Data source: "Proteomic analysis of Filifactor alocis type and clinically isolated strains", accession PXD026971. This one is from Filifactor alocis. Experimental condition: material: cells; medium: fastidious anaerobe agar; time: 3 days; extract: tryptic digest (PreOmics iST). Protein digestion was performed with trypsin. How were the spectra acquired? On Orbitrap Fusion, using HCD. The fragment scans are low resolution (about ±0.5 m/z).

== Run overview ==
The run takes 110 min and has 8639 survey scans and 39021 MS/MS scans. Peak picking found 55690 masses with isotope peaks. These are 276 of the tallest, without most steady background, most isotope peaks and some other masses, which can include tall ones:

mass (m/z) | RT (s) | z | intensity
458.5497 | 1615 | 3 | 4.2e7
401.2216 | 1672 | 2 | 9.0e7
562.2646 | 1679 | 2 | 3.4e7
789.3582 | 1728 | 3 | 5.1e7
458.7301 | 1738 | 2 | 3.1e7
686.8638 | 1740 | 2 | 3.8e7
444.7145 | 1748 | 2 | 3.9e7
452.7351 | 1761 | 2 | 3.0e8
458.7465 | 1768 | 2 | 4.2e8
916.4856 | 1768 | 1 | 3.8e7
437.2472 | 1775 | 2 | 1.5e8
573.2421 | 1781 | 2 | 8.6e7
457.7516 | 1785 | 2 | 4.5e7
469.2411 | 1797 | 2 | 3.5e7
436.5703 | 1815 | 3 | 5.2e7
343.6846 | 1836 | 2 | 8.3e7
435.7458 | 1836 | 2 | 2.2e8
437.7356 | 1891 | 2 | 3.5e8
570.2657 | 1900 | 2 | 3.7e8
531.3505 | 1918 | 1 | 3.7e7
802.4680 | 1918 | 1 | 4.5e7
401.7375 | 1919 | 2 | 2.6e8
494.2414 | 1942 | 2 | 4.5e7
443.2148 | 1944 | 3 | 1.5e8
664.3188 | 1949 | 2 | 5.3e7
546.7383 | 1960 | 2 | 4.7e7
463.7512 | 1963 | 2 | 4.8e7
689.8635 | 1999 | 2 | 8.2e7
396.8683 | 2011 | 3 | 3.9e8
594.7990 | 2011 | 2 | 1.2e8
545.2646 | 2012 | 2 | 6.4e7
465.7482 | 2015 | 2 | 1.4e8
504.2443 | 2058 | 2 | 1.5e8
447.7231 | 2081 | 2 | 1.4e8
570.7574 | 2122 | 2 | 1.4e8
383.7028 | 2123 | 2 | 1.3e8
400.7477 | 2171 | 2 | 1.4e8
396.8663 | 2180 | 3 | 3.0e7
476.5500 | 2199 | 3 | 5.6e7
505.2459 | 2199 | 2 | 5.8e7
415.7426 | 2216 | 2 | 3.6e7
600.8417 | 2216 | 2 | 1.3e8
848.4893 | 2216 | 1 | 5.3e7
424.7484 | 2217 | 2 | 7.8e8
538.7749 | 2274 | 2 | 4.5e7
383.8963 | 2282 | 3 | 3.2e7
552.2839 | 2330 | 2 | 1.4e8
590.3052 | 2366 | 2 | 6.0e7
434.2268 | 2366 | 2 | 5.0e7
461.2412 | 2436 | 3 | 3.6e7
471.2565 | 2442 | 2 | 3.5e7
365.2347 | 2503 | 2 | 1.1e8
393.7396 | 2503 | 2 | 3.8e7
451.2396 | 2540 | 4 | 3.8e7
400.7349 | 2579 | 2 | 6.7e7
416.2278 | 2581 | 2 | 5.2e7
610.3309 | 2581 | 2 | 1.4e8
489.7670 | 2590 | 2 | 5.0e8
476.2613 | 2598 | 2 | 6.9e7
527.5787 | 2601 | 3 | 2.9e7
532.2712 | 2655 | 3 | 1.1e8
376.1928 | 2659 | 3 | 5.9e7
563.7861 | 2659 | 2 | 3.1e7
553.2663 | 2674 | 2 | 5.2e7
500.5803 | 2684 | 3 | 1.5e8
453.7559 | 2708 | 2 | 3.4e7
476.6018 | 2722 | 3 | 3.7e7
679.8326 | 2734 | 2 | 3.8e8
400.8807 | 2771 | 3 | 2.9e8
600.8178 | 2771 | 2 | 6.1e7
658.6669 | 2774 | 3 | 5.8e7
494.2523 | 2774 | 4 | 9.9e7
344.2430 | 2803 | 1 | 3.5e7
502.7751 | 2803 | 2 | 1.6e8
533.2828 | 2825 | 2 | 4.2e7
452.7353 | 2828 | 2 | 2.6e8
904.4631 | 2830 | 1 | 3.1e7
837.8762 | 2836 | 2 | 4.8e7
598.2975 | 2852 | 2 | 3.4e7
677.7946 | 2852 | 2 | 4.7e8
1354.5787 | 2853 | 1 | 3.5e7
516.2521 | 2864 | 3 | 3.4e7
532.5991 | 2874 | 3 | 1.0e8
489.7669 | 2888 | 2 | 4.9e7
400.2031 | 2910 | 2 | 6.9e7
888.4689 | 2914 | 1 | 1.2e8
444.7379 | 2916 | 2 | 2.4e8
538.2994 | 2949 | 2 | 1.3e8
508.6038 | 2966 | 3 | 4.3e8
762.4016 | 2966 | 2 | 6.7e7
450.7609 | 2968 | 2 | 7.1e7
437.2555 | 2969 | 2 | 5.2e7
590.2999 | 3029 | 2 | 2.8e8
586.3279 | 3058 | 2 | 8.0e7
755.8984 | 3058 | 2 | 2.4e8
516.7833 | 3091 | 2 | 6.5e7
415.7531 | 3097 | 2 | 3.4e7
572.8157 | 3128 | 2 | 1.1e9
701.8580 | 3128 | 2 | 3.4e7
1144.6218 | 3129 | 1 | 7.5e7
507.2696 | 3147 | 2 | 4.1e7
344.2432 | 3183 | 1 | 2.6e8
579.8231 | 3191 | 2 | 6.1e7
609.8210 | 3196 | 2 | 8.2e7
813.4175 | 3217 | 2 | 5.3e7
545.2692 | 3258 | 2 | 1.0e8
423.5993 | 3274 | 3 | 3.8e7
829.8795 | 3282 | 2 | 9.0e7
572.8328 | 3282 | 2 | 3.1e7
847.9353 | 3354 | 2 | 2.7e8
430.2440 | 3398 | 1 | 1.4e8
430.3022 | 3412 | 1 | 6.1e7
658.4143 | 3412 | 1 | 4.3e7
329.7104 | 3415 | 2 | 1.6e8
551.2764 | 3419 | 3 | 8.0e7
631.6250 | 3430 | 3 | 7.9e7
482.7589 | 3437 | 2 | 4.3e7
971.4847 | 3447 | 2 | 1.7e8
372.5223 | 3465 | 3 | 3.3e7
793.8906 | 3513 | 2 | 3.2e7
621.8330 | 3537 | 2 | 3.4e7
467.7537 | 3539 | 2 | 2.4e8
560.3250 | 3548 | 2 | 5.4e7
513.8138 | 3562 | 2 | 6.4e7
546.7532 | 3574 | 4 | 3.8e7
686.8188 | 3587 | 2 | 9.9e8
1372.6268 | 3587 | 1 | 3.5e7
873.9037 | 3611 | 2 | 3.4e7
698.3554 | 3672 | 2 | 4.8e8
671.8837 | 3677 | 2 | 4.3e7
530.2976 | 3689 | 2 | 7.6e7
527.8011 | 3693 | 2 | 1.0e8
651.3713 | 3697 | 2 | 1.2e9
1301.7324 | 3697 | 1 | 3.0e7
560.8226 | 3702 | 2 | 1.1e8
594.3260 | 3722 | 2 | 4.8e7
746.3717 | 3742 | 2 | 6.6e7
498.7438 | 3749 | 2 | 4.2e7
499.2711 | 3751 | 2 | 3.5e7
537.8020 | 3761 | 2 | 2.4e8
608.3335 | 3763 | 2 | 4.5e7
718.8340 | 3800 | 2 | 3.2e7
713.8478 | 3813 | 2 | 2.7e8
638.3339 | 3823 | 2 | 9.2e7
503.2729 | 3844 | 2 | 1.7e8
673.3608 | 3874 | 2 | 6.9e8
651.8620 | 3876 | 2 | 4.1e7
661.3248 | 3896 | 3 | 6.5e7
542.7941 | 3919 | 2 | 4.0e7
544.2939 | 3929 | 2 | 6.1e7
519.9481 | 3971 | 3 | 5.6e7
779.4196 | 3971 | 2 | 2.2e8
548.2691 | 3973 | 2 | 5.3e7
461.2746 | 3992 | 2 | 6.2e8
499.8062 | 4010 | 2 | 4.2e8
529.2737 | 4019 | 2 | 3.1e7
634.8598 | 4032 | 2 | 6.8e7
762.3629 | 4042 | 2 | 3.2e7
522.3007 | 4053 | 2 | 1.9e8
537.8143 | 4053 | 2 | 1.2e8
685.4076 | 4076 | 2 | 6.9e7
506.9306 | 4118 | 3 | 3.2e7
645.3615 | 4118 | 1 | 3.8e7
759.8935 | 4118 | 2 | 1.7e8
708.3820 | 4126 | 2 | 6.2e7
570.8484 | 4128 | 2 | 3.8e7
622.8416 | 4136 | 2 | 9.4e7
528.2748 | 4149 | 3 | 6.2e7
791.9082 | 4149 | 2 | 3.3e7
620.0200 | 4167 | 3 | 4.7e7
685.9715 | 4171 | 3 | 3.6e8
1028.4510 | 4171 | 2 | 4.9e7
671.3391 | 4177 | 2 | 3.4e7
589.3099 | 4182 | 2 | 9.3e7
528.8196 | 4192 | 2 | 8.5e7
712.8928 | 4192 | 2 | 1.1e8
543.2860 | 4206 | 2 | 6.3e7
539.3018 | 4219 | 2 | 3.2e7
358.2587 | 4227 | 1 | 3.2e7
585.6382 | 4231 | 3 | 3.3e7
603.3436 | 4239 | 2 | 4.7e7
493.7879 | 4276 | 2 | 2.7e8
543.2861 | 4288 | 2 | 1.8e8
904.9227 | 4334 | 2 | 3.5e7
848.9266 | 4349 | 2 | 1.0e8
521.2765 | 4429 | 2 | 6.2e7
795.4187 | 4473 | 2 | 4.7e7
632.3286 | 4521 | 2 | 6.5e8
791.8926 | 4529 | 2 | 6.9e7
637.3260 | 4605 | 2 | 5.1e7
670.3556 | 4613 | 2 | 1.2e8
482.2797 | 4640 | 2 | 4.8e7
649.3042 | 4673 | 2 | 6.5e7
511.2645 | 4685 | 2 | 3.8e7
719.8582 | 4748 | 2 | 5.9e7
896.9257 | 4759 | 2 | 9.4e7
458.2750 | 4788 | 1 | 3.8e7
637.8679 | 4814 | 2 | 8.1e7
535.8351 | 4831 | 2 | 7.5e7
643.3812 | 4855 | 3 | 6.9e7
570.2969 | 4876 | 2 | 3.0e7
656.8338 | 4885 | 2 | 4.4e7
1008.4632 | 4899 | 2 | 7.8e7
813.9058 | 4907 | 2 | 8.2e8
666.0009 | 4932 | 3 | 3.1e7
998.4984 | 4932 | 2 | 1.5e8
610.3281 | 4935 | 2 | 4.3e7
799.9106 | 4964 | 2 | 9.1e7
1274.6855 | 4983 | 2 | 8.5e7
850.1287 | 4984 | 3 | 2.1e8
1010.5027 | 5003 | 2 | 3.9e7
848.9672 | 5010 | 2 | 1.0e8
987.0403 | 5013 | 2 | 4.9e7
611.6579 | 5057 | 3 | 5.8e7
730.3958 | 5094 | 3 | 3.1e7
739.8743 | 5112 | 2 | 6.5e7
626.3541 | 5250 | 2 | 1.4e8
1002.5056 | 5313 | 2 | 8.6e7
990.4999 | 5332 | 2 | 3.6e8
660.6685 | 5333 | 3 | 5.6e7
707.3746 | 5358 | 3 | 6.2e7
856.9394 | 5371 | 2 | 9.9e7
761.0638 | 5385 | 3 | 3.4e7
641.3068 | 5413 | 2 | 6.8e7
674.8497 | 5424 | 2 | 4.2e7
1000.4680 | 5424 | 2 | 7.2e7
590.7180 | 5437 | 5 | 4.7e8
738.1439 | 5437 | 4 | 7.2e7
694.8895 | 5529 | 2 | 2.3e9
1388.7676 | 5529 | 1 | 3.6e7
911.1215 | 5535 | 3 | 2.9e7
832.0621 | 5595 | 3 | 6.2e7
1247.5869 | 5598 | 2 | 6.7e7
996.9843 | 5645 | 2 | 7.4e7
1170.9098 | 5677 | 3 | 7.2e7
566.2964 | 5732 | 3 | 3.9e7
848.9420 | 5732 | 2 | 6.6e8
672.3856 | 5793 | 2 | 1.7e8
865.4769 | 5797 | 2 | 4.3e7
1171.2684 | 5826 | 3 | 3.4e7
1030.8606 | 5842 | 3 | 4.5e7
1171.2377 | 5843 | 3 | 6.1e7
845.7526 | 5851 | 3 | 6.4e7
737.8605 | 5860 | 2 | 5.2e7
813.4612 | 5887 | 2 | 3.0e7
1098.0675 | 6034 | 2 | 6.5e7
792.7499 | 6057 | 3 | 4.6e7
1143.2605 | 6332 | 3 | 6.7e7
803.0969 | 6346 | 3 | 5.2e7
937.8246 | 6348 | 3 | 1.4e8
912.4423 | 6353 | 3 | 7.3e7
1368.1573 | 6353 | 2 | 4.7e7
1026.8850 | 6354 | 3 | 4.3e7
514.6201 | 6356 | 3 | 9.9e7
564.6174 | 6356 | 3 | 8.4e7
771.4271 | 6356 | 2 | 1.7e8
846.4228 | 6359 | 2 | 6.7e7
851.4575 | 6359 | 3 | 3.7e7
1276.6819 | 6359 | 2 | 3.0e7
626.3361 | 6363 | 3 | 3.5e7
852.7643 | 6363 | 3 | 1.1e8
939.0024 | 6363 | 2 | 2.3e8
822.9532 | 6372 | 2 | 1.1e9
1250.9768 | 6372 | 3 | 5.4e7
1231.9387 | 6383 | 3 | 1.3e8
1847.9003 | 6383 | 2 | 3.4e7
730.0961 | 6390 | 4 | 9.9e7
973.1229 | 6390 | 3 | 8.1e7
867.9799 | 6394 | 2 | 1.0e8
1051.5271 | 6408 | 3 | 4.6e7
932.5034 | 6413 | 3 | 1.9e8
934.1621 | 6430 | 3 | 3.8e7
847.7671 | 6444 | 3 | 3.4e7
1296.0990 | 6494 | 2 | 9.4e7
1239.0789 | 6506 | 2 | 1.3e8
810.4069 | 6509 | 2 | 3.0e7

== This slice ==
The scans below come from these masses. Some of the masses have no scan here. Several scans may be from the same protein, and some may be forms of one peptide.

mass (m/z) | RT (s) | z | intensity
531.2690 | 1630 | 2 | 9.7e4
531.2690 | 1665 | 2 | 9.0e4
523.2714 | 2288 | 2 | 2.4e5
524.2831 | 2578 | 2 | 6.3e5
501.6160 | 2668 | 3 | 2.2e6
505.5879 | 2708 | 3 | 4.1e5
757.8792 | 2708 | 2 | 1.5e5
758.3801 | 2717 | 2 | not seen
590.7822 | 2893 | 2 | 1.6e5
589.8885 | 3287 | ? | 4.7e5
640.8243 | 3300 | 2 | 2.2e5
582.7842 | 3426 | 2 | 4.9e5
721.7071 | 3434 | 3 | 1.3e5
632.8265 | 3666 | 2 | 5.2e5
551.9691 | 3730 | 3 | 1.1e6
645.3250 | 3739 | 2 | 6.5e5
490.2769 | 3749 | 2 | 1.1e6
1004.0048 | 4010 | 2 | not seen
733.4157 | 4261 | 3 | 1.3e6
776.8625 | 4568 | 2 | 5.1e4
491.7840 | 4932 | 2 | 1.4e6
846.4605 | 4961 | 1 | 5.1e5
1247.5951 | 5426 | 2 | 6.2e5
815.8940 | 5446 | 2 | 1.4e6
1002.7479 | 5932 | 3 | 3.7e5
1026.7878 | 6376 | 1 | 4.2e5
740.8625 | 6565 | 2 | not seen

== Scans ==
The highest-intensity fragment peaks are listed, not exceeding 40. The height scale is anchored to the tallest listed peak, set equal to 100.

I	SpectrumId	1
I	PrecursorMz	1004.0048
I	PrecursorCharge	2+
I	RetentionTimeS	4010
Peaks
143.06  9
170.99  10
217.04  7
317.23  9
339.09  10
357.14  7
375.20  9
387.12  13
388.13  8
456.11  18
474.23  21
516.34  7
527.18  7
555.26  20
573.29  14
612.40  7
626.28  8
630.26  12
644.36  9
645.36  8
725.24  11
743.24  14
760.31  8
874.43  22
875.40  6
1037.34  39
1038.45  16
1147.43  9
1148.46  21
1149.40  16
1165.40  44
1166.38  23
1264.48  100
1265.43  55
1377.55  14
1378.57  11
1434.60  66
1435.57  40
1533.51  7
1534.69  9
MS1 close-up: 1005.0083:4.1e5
Best match: AVTDSVGIVQYNDEQAGIK, confident
Ion assignments:
y11 1264.48
y13 1434.60
y11 isotope 1265.43
y10 1165.40
y13 isotope 1435.57
y9 1037.34
y10 isotope 1166.38
y8 874.43
y10-NH3 1148.46
b5 474.23
b6-H2O 555.26
b5-H2O 456.11
y10-NH3 isotope 1149.40
y9 isotope 1038.45
y12 1377.55
b6 573.29
b8 743.24
b4 387.12
b7 630.26
y12 isotope 1378.57
b8-H2O 725.24
b2 170.99
y3 317.23
a2 143.06
y10-H2O 1147.43
y4 388.13
y7 760.31
y5 516.34
y14 1533.51
y8 isotope 875.40

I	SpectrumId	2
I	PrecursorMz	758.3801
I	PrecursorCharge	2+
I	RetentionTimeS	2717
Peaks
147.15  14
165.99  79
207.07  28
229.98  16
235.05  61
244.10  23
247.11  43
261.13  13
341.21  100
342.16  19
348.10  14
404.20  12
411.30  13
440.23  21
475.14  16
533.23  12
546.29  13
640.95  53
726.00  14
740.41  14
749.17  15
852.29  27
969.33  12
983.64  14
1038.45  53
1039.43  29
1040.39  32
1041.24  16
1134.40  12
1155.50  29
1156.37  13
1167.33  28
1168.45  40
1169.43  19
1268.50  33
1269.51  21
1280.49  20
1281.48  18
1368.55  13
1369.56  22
Best match: AYLESVYREGAEK selected as M+1, confident
Ion assignments:
b2 235.05
y9 1038.45
y11 2+ 640.95
b10 1168.45
y9 isotope 1039.43
y10 1167.33
a2 207.07
y7 852.29
y11 1280.49
b10 isotope 1169.43
y11 isotope 1281.48
b3 348.10
y1 147.15
b5-H2O 546.29
b12 1368.55
y4 404.20
y5 533.23

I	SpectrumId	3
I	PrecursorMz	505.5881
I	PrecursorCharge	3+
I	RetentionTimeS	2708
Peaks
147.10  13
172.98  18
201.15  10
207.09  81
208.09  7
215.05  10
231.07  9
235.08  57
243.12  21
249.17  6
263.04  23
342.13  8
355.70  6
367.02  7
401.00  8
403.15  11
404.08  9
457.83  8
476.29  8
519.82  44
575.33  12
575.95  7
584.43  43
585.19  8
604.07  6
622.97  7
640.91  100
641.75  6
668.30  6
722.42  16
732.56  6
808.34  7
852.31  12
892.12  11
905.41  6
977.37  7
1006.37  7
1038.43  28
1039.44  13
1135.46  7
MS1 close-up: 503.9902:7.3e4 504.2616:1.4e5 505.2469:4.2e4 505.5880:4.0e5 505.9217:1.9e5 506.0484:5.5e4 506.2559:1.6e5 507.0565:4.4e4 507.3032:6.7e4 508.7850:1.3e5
Best match: AYLESVYREGAEK, confident
Ion assignments:
y11 2+ 640.91
a2 207.09
b2 235.08
y9 2+ 519.82
y10 2+ 584.43
y9 1038.43
y12 2+ 722.42
y9 isotope 1039.44
y1 147.10
y7 852.31
y10-H2O 2+ 575.33
y8 2+ 476.29
b7-H2O 808.34

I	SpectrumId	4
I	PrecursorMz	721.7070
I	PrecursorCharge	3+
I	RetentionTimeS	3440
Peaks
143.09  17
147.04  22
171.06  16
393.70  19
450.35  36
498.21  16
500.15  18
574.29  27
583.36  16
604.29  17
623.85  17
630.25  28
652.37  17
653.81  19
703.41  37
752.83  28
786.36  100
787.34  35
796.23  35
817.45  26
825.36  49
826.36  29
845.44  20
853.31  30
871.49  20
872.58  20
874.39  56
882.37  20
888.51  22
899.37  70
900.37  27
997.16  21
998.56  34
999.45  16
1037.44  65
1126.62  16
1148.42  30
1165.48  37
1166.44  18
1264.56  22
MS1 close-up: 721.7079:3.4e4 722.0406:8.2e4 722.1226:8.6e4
Against scan 1, the neutral mass is about 156.10 Da heavier. The peaks in common include scan 1's y8, y9, y10 and y11. Shifted by that mass: scan 1's b5 to 630.25 (b6 here), b7 to 786.36 (b8 here), b8 to 899.37 (b9 here).
Best match: RAVTDSVGIVQYNDEQAGIK, fairly confident
Ion assignments:
b8 786.36
b9 899.37
y9 1037.44
y8 874.39
y10 1165.48
b9 2+ 450.35
b8 isotope 787.34
b10 998.56
b6 630.25
y10-H2O 2+ 574.29
b9 isotope 900.37
y1 147.04
y11 1264.56
b16 2+ 888.51
b9-NH3 882.37
a9 871.49
b8 2+ 393.70
y10 isotope 1166.44
b10 2+ 500.15
y11-H2O 2+ 623.85
b10 isotope 999.45
y5-H2O 498.21
b11 1126.62
y10 2+ 583.36

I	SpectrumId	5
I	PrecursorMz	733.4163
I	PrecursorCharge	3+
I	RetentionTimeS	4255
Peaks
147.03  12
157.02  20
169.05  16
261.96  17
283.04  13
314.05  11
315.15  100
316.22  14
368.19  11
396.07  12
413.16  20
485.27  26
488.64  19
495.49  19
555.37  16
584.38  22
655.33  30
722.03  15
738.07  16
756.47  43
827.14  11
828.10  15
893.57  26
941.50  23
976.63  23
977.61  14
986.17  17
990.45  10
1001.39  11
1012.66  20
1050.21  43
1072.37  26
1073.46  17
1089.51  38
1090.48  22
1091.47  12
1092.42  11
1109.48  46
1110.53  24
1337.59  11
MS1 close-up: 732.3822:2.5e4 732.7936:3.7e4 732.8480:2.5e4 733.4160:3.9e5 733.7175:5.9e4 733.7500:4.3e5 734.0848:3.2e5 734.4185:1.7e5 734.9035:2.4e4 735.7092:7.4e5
Best match: VGANAVVLHDLPANATAVGIPAK, confident
Ion assignments:
y3 315.15
y12 1109.48
y22 2+ 1050.21
y8 756.47
b11 1089.51
y7 655.33
y18 2+ 893.57
y5 485.27
y12 isotope 1110.53
y10 941.50
y6 584.38
b11 isotope 1090.48
b2 157.02
y11 or y21-H2O 2+ 1012.66
b5 413.16
b10 2+ 488.64
y20 2+ 986.17
y15 2+ 738.07
y12 2+ 555.37
b15 2+ 722.03
y1 147.03
b5-NH3 396.07
y14 1337.59

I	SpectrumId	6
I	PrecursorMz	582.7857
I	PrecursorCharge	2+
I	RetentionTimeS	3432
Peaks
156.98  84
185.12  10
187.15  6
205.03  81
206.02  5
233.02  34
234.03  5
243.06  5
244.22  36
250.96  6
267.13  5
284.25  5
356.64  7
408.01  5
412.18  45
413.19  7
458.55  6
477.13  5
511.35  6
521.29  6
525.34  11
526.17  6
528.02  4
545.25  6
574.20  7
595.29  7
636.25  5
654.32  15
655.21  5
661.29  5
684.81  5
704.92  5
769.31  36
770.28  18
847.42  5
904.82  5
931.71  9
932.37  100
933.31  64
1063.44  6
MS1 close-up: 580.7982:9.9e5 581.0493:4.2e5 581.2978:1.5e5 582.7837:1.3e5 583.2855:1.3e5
Best match: TMYDELPAPK, confident
Ion assignments:
y8 932.37
a2 205.03
y8 isotope 933.31
y4 412.18
y7 769.31
y2 244.22
b2 233.02
y7 isotope 770.28
y6 654.32
y5 525.34
y4 isotope 413.19
y9 1063.44
y6 isotope 655.21
y6-H2O 636.25

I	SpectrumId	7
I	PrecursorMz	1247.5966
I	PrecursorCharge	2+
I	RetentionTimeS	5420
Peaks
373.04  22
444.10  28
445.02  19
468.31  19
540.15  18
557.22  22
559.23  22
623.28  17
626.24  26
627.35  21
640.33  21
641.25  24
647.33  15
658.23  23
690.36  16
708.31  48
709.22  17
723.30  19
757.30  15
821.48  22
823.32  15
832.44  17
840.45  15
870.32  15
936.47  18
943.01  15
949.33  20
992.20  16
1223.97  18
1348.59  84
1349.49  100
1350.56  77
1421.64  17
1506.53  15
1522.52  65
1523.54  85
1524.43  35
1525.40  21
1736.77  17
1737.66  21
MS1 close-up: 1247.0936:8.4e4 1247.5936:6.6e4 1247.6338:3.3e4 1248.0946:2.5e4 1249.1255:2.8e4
Best match: no peptide assigned

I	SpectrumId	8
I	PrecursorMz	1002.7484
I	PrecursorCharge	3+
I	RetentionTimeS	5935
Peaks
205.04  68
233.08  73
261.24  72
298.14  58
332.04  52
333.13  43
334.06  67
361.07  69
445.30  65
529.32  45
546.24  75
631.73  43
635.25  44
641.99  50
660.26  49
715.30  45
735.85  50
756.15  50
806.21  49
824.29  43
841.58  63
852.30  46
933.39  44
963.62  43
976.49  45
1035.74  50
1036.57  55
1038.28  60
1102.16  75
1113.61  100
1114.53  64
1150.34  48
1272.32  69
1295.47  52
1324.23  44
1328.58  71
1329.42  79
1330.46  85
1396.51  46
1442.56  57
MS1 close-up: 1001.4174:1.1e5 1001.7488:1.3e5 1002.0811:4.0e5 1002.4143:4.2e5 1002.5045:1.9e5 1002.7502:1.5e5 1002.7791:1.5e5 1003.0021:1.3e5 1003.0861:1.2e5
Best match: no reliable match

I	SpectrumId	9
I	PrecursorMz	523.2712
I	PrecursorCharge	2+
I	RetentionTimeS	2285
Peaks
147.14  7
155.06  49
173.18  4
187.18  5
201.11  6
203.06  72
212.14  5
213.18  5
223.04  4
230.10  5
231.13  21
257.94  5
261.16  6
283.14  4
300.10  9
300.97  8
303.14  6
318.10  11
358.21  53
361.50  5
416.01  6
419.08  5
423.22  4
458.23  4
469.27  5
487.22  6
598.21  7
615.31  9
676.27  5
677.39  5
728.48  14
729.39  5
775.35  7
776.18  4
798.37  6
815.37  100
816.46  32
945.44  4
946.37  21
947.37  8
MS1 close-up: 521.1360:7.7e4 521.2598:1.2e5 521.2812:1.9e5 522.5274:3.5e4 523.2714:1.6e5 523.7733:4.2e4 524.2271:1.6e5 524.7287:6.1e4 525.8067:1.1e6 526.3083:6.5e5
Best match: VMSLQEPNK, confident
Ion assignments:
y7 815.37
a2 203.06
y3 358.21
y7 isotope 816.46
b2 231.13
y8 946.37
y6 728.48
b3 318.10
b3-H2O 300.10
y5 615.31
y8 isotope 947.37
y5-NH3 598.21
y1 147.14
y2 261.16
y4 487.22
y7-NH3 798.37
y6 isotope 729.39
y4-H2O 469.27

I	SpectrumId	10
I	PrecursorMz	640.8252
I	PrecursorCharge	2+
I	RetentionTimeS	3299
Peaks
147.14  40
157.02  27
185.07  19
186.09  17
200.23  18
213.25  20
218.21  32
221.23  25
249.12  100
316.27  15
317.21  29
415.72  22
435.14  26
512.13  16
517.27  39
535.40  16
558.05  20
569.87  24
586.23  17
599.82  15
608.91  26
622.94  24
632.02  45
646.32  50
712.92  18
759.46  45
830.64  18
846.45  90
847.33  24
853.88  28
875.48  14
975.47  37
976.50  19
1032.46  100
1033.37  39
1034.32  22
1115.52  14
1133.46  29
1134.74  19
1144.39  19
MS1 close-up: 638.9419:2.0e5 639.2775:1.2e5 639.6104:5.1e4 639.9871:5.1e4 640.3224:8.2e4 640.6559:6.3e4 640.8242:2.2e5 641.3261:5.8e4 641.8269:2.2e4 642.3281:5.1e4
Best match: M(+15.99)TGESIESIVAK, confident
Ion assignments:
b2 249.12
y10 1032.46
y8 846.45
y6 646.32
parent-H2O 2+ 632.02
y7 759.46
y1 147.14
y10 isotope 1033.37
y5 517.27
y9 975.47
y2 218.21
y3 317.21
y11 1133.46
b4 435.14
y8 isotope 847.33
y9 isotope 976.50
y11-H2O 1115.52

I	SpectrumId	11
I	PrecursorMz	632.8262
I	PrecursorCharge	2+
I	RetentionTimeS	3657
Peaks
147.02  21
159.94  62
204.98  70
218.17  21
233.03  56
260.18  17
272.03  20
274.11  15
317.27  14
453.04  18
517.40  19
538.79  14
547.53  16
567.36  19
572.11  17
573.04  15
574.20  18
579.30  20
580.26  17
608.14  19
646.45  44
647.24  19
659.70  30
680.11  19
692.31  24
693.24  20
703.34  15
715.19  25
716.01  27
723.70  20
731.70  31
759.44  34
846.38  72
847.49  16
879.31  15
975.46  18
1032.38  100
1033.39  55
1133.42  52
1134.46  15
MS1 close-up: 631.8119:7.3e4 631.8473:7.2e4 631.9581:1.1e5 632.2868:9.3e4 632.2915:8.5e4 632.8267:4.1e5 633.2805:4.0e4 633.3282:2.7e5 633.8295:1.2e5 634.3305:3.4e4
Compared with scan 10, this peptide measures about 16.00 Da lighter. Shared peaks include that scan's y3, y5, y6, y7, y8, y9, y10 and y11. Moved by the same mass: that scan's b2 to 233.03.
Best match: MTGESIESIVAK, confident
Ion assignments:
y10 1032.38
y8 846.38
a2 204.98
b2 233.03
y10 isotope 1033.39
y11 1133.42
y6 646.45
y7 759.44
y1 147.02
y2 218.17
b3-H2O 272.03
y11 2+ 567.36
y5 517.40
y9 975.46
y8 isotope 847.49
y11 isotope 1134.46
y3 317.27

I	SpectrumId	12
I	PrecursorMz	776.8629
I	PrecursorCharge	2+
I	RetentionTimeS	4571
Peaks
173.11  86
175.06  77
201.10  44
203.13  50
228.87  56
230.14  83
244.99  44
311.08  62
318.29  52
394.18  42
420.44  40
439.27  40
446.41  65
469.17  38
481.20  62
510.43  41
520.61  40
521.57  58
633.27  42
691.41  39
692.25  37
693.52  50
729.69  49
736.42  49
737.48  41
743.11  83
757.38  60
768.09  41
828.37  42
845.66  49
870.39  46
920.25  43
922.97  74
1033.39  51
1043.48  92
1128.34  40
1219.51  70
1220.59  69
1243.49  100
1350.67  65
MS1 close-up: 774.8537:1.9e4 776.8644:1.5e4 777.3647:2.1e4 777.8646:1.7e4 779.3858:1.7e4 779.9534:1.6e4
Best match: AMMGEYIIYYNGK, fairly confident
Ion assignments:
a2 175.06
y10 1219.51
y11 1350.67
y4 481.20
y6 757.38
y3 318.29
y8 1033.39
b2 203.13
y7 870.39
parent-H2O 2+ 768.09

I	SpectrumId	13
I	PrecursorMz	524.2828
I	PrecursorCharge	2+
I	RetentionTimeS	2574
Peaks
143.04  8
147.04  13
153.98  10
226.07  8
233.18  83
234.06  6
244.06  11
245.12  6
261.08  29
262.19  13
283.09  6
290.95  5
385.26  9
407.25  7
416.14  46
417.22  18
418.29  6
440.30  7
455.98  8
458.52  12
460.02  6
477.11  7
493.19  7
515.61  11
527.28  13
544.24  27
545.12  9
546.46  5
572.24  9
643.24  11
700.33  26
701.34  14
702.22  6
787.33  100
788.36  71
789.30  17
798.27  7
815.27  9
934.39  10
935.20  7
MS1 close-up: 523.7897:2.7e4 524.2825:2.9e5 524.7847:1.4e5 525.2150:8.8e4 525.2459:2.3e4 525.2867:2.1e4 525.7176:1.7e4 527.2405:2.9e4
Best match: LFSGVQPSGR, confident
Ion assignments:
y8 787.33
a2 233.18
y4 416.14
b2 261.08
y5 544.24
y7 700.33
y7 isotope 701.34
y5-NH3 527.28
y6 643.24
b2-NH3 244.06
y9 934.39
y8-H2O 2+ 385.26
y5 isotope 545.12
b8-H2O 798.27
y9 isotope 935.20

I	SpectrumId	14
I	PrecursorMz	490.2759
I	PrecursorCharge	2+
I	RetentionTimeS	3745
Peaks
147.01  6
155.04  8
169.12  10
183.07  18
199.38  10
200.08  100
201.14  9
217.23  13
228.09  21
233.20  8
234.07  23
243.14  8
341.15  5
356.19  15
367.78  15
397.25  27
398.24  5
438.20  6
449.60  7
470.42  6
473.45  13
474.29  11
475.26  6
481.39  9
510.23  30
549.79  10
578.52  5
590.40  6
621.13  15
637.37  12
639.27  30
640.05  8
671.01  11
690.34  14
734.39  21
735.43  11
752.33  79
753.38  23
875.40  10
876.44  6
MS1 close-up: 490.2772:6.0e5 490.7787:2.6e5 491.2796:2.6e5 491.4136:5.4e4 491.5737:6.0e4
Best match: NLLEIYSK, confident
Ion assignments:
a2 200.08
y6 752.33
y5 639.27
y4 510.23
y3 397.25
y2 234.07
y6 isotope 753.38
b2 228.09
y6-H2O 734.39
y6-H2O 2+ 367.78
y6-H2O isotope 735.43
parent-H2O 2+ 481.39
y1 147.01
b3 341.15
y3 isotope 398.24

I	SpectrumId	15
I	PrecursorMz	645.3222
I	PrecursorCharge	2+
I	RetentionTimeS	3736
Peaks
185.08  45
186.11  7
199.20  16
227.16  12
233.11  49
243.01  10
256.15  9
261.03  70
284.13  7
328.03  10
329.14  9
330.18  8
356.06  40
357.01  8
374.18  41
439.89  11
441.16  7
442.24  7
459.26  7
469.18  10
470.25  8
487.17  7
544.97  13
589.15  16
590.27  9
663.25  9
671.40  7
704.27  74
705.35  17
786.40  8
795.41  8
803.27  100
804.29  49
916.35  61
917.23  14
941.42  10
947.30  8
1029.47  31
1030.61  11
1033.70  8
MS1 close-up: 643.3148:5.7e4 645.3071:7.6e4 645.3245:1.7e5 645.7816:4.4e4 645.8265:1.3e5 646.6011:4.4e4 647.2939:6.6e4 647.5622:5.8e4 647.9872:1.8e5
Best match: EMLLVDNVDNK, confident
Ion assignments:
y7 803.27
y6 704.27
b2 or y2 261.03
y8 916.35
a2 233.11
y7 isotope 804.29
b3 374.18
b3-H2O 356.06
y9 1029.47
y6 isotope 705.35
y5 589.15
y8 isotope 917.23
y9 isotope 1030.61
b2-H2O or y2-H2O 243.01
b4-H2O 469.18
b3-H2O isotope 357.01
y7-NH3 786.40
a4 459.26
b4 487.17

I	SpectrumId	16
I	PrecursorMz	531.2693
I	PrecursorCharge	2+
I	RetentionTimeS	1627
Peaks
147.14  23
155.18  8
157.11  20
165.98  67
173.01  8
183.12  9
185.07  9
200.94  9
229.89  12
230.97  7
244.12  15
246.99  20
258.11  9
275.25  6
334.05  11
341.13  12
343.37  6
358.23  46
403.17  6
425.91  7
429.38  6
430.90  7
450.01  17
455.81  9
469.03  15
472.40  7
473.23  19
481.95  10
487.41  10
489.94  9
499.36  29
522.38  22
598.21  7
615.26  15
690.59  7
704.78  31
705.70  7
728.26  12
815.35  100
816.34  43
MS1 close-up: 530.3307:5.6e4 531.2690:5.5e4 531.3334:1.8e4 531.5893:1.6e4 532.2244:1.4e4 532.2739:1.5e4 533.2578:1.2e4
Relative to scan 9, the neutral mass is about 16.00 Da heavier. The peaks in common include that scan's y1, y3, y4, y5, y6 and y7. Moved by the same mass: that scan's b2 to 246.99, b3 to 334.05.
Best match: VM(+15.99)SLQEPNK, confident
Ion assignments:
y7 815.35
y3 358.23
y7 isotope 816.34
y1 147.14
parent-H2O 2+ 522.38
b2 246.99
y2-NH3 or y4 2+ 244.12
y5 615.26
y6 728.26
y3-NH3 341.13
b3 334.05
y8 2+ 481.95
y4 487.41
y5-NH3 598.21

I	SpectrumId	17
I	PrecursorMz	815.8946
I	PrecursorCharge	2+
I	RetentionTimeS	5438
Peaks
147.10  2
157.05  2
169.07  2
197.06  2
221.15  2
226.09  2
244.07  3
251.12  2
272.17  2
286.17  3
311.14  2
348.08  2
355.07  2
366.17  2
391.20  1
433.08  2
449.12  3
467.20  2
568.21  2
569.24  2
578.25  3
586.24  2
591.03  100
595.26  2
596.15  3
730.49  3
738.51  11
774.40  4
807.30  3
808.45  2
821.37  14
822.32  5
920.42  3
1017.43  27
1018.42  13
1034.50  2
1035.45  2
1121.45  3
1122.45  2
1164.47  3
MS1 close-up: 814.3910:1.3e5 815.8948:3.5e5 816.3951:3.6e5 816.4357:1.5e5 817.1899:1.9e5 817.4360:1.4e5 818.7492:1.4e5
Best match: YSDTFPVPEGFFPK, confident
Ion assignments:
y9 1017.43
y7 821.37
y7 isotope 822.32
y10 1164.47
y2 244.07
y5-NH3 578.25
b5-H2O 596.15
y8 920.42
b4-H2O 449.12
b4 467.20
a5 586.24
b2 251.12
b3 366.17
y5 595.26
y1 147.10
y3 391.20

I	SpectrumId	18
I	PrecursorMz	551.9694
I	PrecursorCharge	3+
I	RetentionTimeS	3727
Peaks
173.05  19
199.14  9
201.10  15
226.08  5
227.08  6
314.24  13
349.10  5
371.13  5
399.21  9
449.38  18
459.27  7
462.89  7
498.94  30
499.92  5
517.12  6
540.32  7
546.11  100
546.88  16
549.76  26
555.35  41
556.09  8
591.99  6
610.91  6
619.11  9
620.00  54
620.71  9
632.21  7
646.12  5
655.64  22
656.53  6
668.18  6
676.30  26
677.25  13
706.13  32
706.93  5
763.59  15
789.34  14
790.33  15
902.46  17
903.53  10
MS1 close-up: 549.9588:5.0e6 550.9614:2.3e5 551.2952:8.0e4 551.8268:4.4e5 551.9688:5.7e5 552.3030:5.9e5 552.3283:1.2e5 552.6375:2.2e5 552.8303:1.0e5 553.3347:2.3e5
Best match: QDTAEIVAEGLRPVR, confident
Ion assignments:
parent-H2O 3+ 546.11
y11 2+ 620.00
y10 2+ 555.35
y13 2+ 706.13
y9 2+ or b10-H2O 2+ 498.94
y12 2+ 655.64
b3 2+ 173.05
y8 2+ 449.38
y14 2+ 763.59
b4-NH3 399.21
y11-H2O 2+ 610.91
b2-NH3 227.08
y3 371.13
b2-H2O 226.08

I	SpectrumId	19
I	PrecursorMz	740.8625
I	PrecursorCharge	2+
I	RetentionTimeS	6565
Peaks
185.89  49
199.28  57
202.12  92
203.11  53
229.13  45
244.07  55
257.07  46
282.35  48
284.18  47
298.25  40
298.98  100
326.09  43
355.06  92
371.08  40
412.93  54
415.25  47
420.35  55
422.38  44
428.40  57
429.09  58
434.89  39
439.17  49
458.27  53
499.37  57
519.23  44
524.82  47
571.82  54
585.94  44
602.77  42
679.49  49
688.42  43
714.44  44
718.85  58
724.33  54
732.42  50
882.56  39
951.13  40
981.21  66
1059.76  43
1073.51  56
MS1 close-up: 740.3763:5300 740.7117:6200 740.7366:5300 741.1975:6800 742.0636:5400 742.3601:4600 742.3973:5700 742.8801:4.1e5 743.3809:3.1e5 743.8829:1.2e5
Best match: unassigned

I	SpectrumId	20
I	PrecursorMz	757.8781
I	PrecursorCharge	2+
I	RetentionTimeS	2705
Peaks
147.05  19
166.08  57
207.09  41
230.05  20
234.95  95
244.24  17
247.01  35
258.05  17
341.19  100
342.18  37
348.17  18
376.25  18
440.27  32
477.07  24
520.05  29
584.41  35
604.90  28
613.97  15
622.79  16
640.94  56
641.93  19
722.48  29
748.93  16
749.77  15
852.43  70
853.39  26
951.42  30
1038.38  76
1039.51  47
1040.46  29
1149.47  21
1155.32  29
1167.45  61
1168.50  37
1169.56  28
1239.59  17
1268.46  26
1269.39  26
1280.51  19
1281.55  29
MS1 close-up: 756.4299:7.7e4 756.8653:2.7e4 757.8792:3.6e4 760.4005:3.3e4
Same neutral mass as scan 3, at another charge and at about the same time. Shared peaks include scan 3's b2, y1, y7, y9, y10 2+, y11 2+ and y12 2+.
Best match: AYLESVYREGAEK, confident
Ion assignments:
b2 234.95
y9 1038.38
y7 852.43
y10 1167.45
y11 2+ 640.94
y9 isotope 1039.51
a2 207.09
y10 2+ 584.41
y8 951.42
y12 2+ 722.48
y7 isotope 853.39
b4 477.07
y10-H2O 1149.47
y11 1280.51
y1 147.05
b3 348.17
b11 1239.59
y2-H2O 258.05
parent-H2O 2+ 748.93

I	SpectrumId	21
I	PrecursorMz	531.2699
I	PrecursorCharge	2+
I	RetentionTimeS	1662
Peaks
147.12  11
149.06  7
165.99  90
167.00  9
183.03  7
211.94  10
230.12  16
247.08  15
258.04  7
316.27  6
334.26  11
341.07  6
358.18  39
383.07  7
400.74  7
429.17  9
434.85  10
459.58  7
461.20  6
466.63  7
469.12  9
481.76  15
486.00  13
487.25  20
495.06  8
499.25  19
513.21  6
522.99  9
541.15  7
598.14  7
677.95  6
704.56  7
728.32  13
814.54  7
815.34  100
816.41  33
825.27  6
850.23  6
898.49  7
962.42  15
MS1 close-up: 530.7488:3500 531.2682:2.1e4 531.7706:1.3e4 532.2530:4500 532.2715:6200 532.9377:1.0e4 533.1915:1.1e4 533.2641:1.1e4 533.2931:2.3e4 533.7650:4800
Same precursor as scan 16. Recurring here: that scan's b2, b3, y1, y3, y4, y6, y7 and y8 2+.
Best match: VM(+15.99)SLQEPNK, confident
Ion assignments:
y7 815.34
y3 358.18
y7 isotope 816.41
y4 487.25
b2 247.08
y8 962.42
y8 2+ 481.76
y6 728.32
b3 334.26
y1 147.12
b4-H2O 429.17
y4-H2O 469.12
parent-NH3 2+ 522.99
b8-NH3 898.49
y3-NH3 341.07

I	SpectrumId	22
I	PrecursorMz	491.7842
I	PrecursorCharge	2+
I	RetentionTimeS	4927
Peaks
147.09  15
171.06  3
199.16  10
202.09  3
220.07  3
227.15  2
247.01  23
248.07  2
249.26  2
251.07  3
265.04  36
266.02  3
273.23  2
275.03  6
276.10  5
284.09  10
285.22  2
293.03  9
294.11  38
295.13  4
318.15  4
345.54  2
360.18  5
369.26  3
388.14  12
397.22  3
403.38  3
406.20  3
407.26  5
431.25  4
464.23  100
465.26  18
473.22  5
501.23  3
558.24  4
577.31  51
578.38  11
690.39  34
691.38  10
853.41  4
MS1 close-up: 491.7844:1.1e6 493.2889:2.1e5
Best match: EYLIGLFK, confident
Ion assignments:
y4 464.23
y5 577.31
y2 294.11
a2 265.04
y6 690.39
y4 isotope 465.26
y1 147.09
b3-H2O 388.14
y5 isotope 578.38
y6 isotope 691.38
b2 293.03
b2-H2O 275.03
y3 407.26
y7 853.41
b5-H2O 558.24
b4-H2O 501.23
b3 406.20

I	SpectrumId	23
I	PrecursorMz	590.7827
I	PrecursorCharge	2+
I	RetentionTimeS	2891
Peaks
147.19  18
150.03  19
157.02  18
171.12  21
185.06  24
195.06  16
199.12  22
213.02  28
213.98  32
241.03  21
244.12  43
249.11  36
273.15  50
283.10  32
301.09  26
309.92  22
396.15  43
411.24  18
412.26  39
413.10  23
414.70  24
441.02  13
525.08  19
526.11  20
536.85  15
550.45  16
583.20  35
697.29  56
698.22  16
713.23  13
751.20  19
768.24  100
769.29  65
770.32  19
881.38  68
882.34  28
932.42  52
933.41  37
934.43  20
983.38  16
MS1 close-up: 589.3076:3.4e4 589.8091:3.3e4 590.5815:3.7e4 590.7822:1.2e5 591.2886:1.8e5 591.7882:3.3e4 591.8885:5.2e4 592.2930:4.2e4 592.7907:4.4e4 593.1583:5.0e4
Relative to scan 6, the neutral mass is about 15.99 Da heavier. The peaks in common include scan 6's y2, y4 and y8. Moved by the same mass: scan 6's b2 to 249.11.
Best match: TM(+15.99)YDELPAPK, confident
Ion assignments:
y8 932.42
y2 244.12
y4 412.26
y8 isotope 933.41
b2 249.11
b6-H2O 751.20
y1 147.19

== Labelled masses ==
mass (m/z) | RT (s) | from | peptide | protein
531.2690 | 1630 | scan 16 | VM(+15.99)SLQEPNK | trpS
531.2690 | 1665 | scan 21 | VM(+15.99)SLQEPNK | trpS
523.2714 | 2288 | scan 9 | VMSLQEPNK | trpS
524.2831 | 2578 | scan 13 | LFSGVQPSGR | trpS
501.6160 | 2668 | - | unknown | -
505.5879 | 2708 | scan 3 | AYLESVYREGAEK | trpS
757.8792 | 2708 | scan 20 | AYLESVYREGAEK | trpS
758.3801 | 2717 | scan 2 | AYLESVYREGAEK selected as M+1 | trpS
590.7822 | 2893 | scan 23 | TM(+15.99)YDELPAPK | TfoX N-terminal domain protein (D6GT88)
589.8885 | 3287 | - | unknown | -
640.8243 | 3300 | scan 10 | M(+15.99)TGESIESIVAK | trpS
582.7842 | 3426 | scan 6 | TMYDELPAPK | TfoX N-terminal domain protein (D6GT88)
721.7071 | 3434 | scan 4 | RAVTDSVGIVQYNDEQAGIK | trpS
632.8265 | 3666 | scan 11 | MTGESIESIVAK | trpS
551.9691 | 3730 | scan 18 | QDTAEIVAEGLRPVR | trpS
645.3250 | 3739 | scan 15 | EMLLVDNVDNK | TfoX N-terminal domain protein (D6GT88)
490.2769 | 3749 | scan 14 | NLLEIYSK | trpS
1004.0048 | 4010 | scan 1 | AVTDSVGIVQYNDEQAGIK | trpS
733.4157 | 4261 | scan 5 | VGANAVVLHDLPANATAVGIPAK | cysE
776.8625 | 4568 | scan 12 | AMMGEYIIYYNGK | TfoX N-terminal domain protein (D6GT88)
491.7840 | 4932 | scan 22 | EYLIGLFK | TfoX N-terminal domain protein (D6GT88)
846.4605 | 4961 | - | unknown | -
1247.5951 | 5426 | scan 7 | unknown | -
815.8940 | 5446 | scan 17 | YSDTFPVPEGFFPK | trpS
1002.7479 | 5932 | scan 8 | unknown | -
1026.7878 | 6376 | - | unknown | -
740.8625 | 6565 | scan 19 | unknown | -

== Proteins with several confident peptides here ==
- Scans 1, 2, 3, 4, 9, 10, 11, 13, 14, 16, 17, 18, 20 and 21: 9 peptides of Tryptophan--tRNA ligase (trpS, D6GSQ9). These scans cover residues 6-15, 168-181, 186-194, 222-261, 272-286 and 297-309 of its 331 residues.
- Scans 6, 12, 15, 22 and 23: 4 peptides of TfoX N-terminal domain protein (HMPREF0389_01326, D6GT88). These scans cover residues 25-37 and 73-101 of its 106 residues.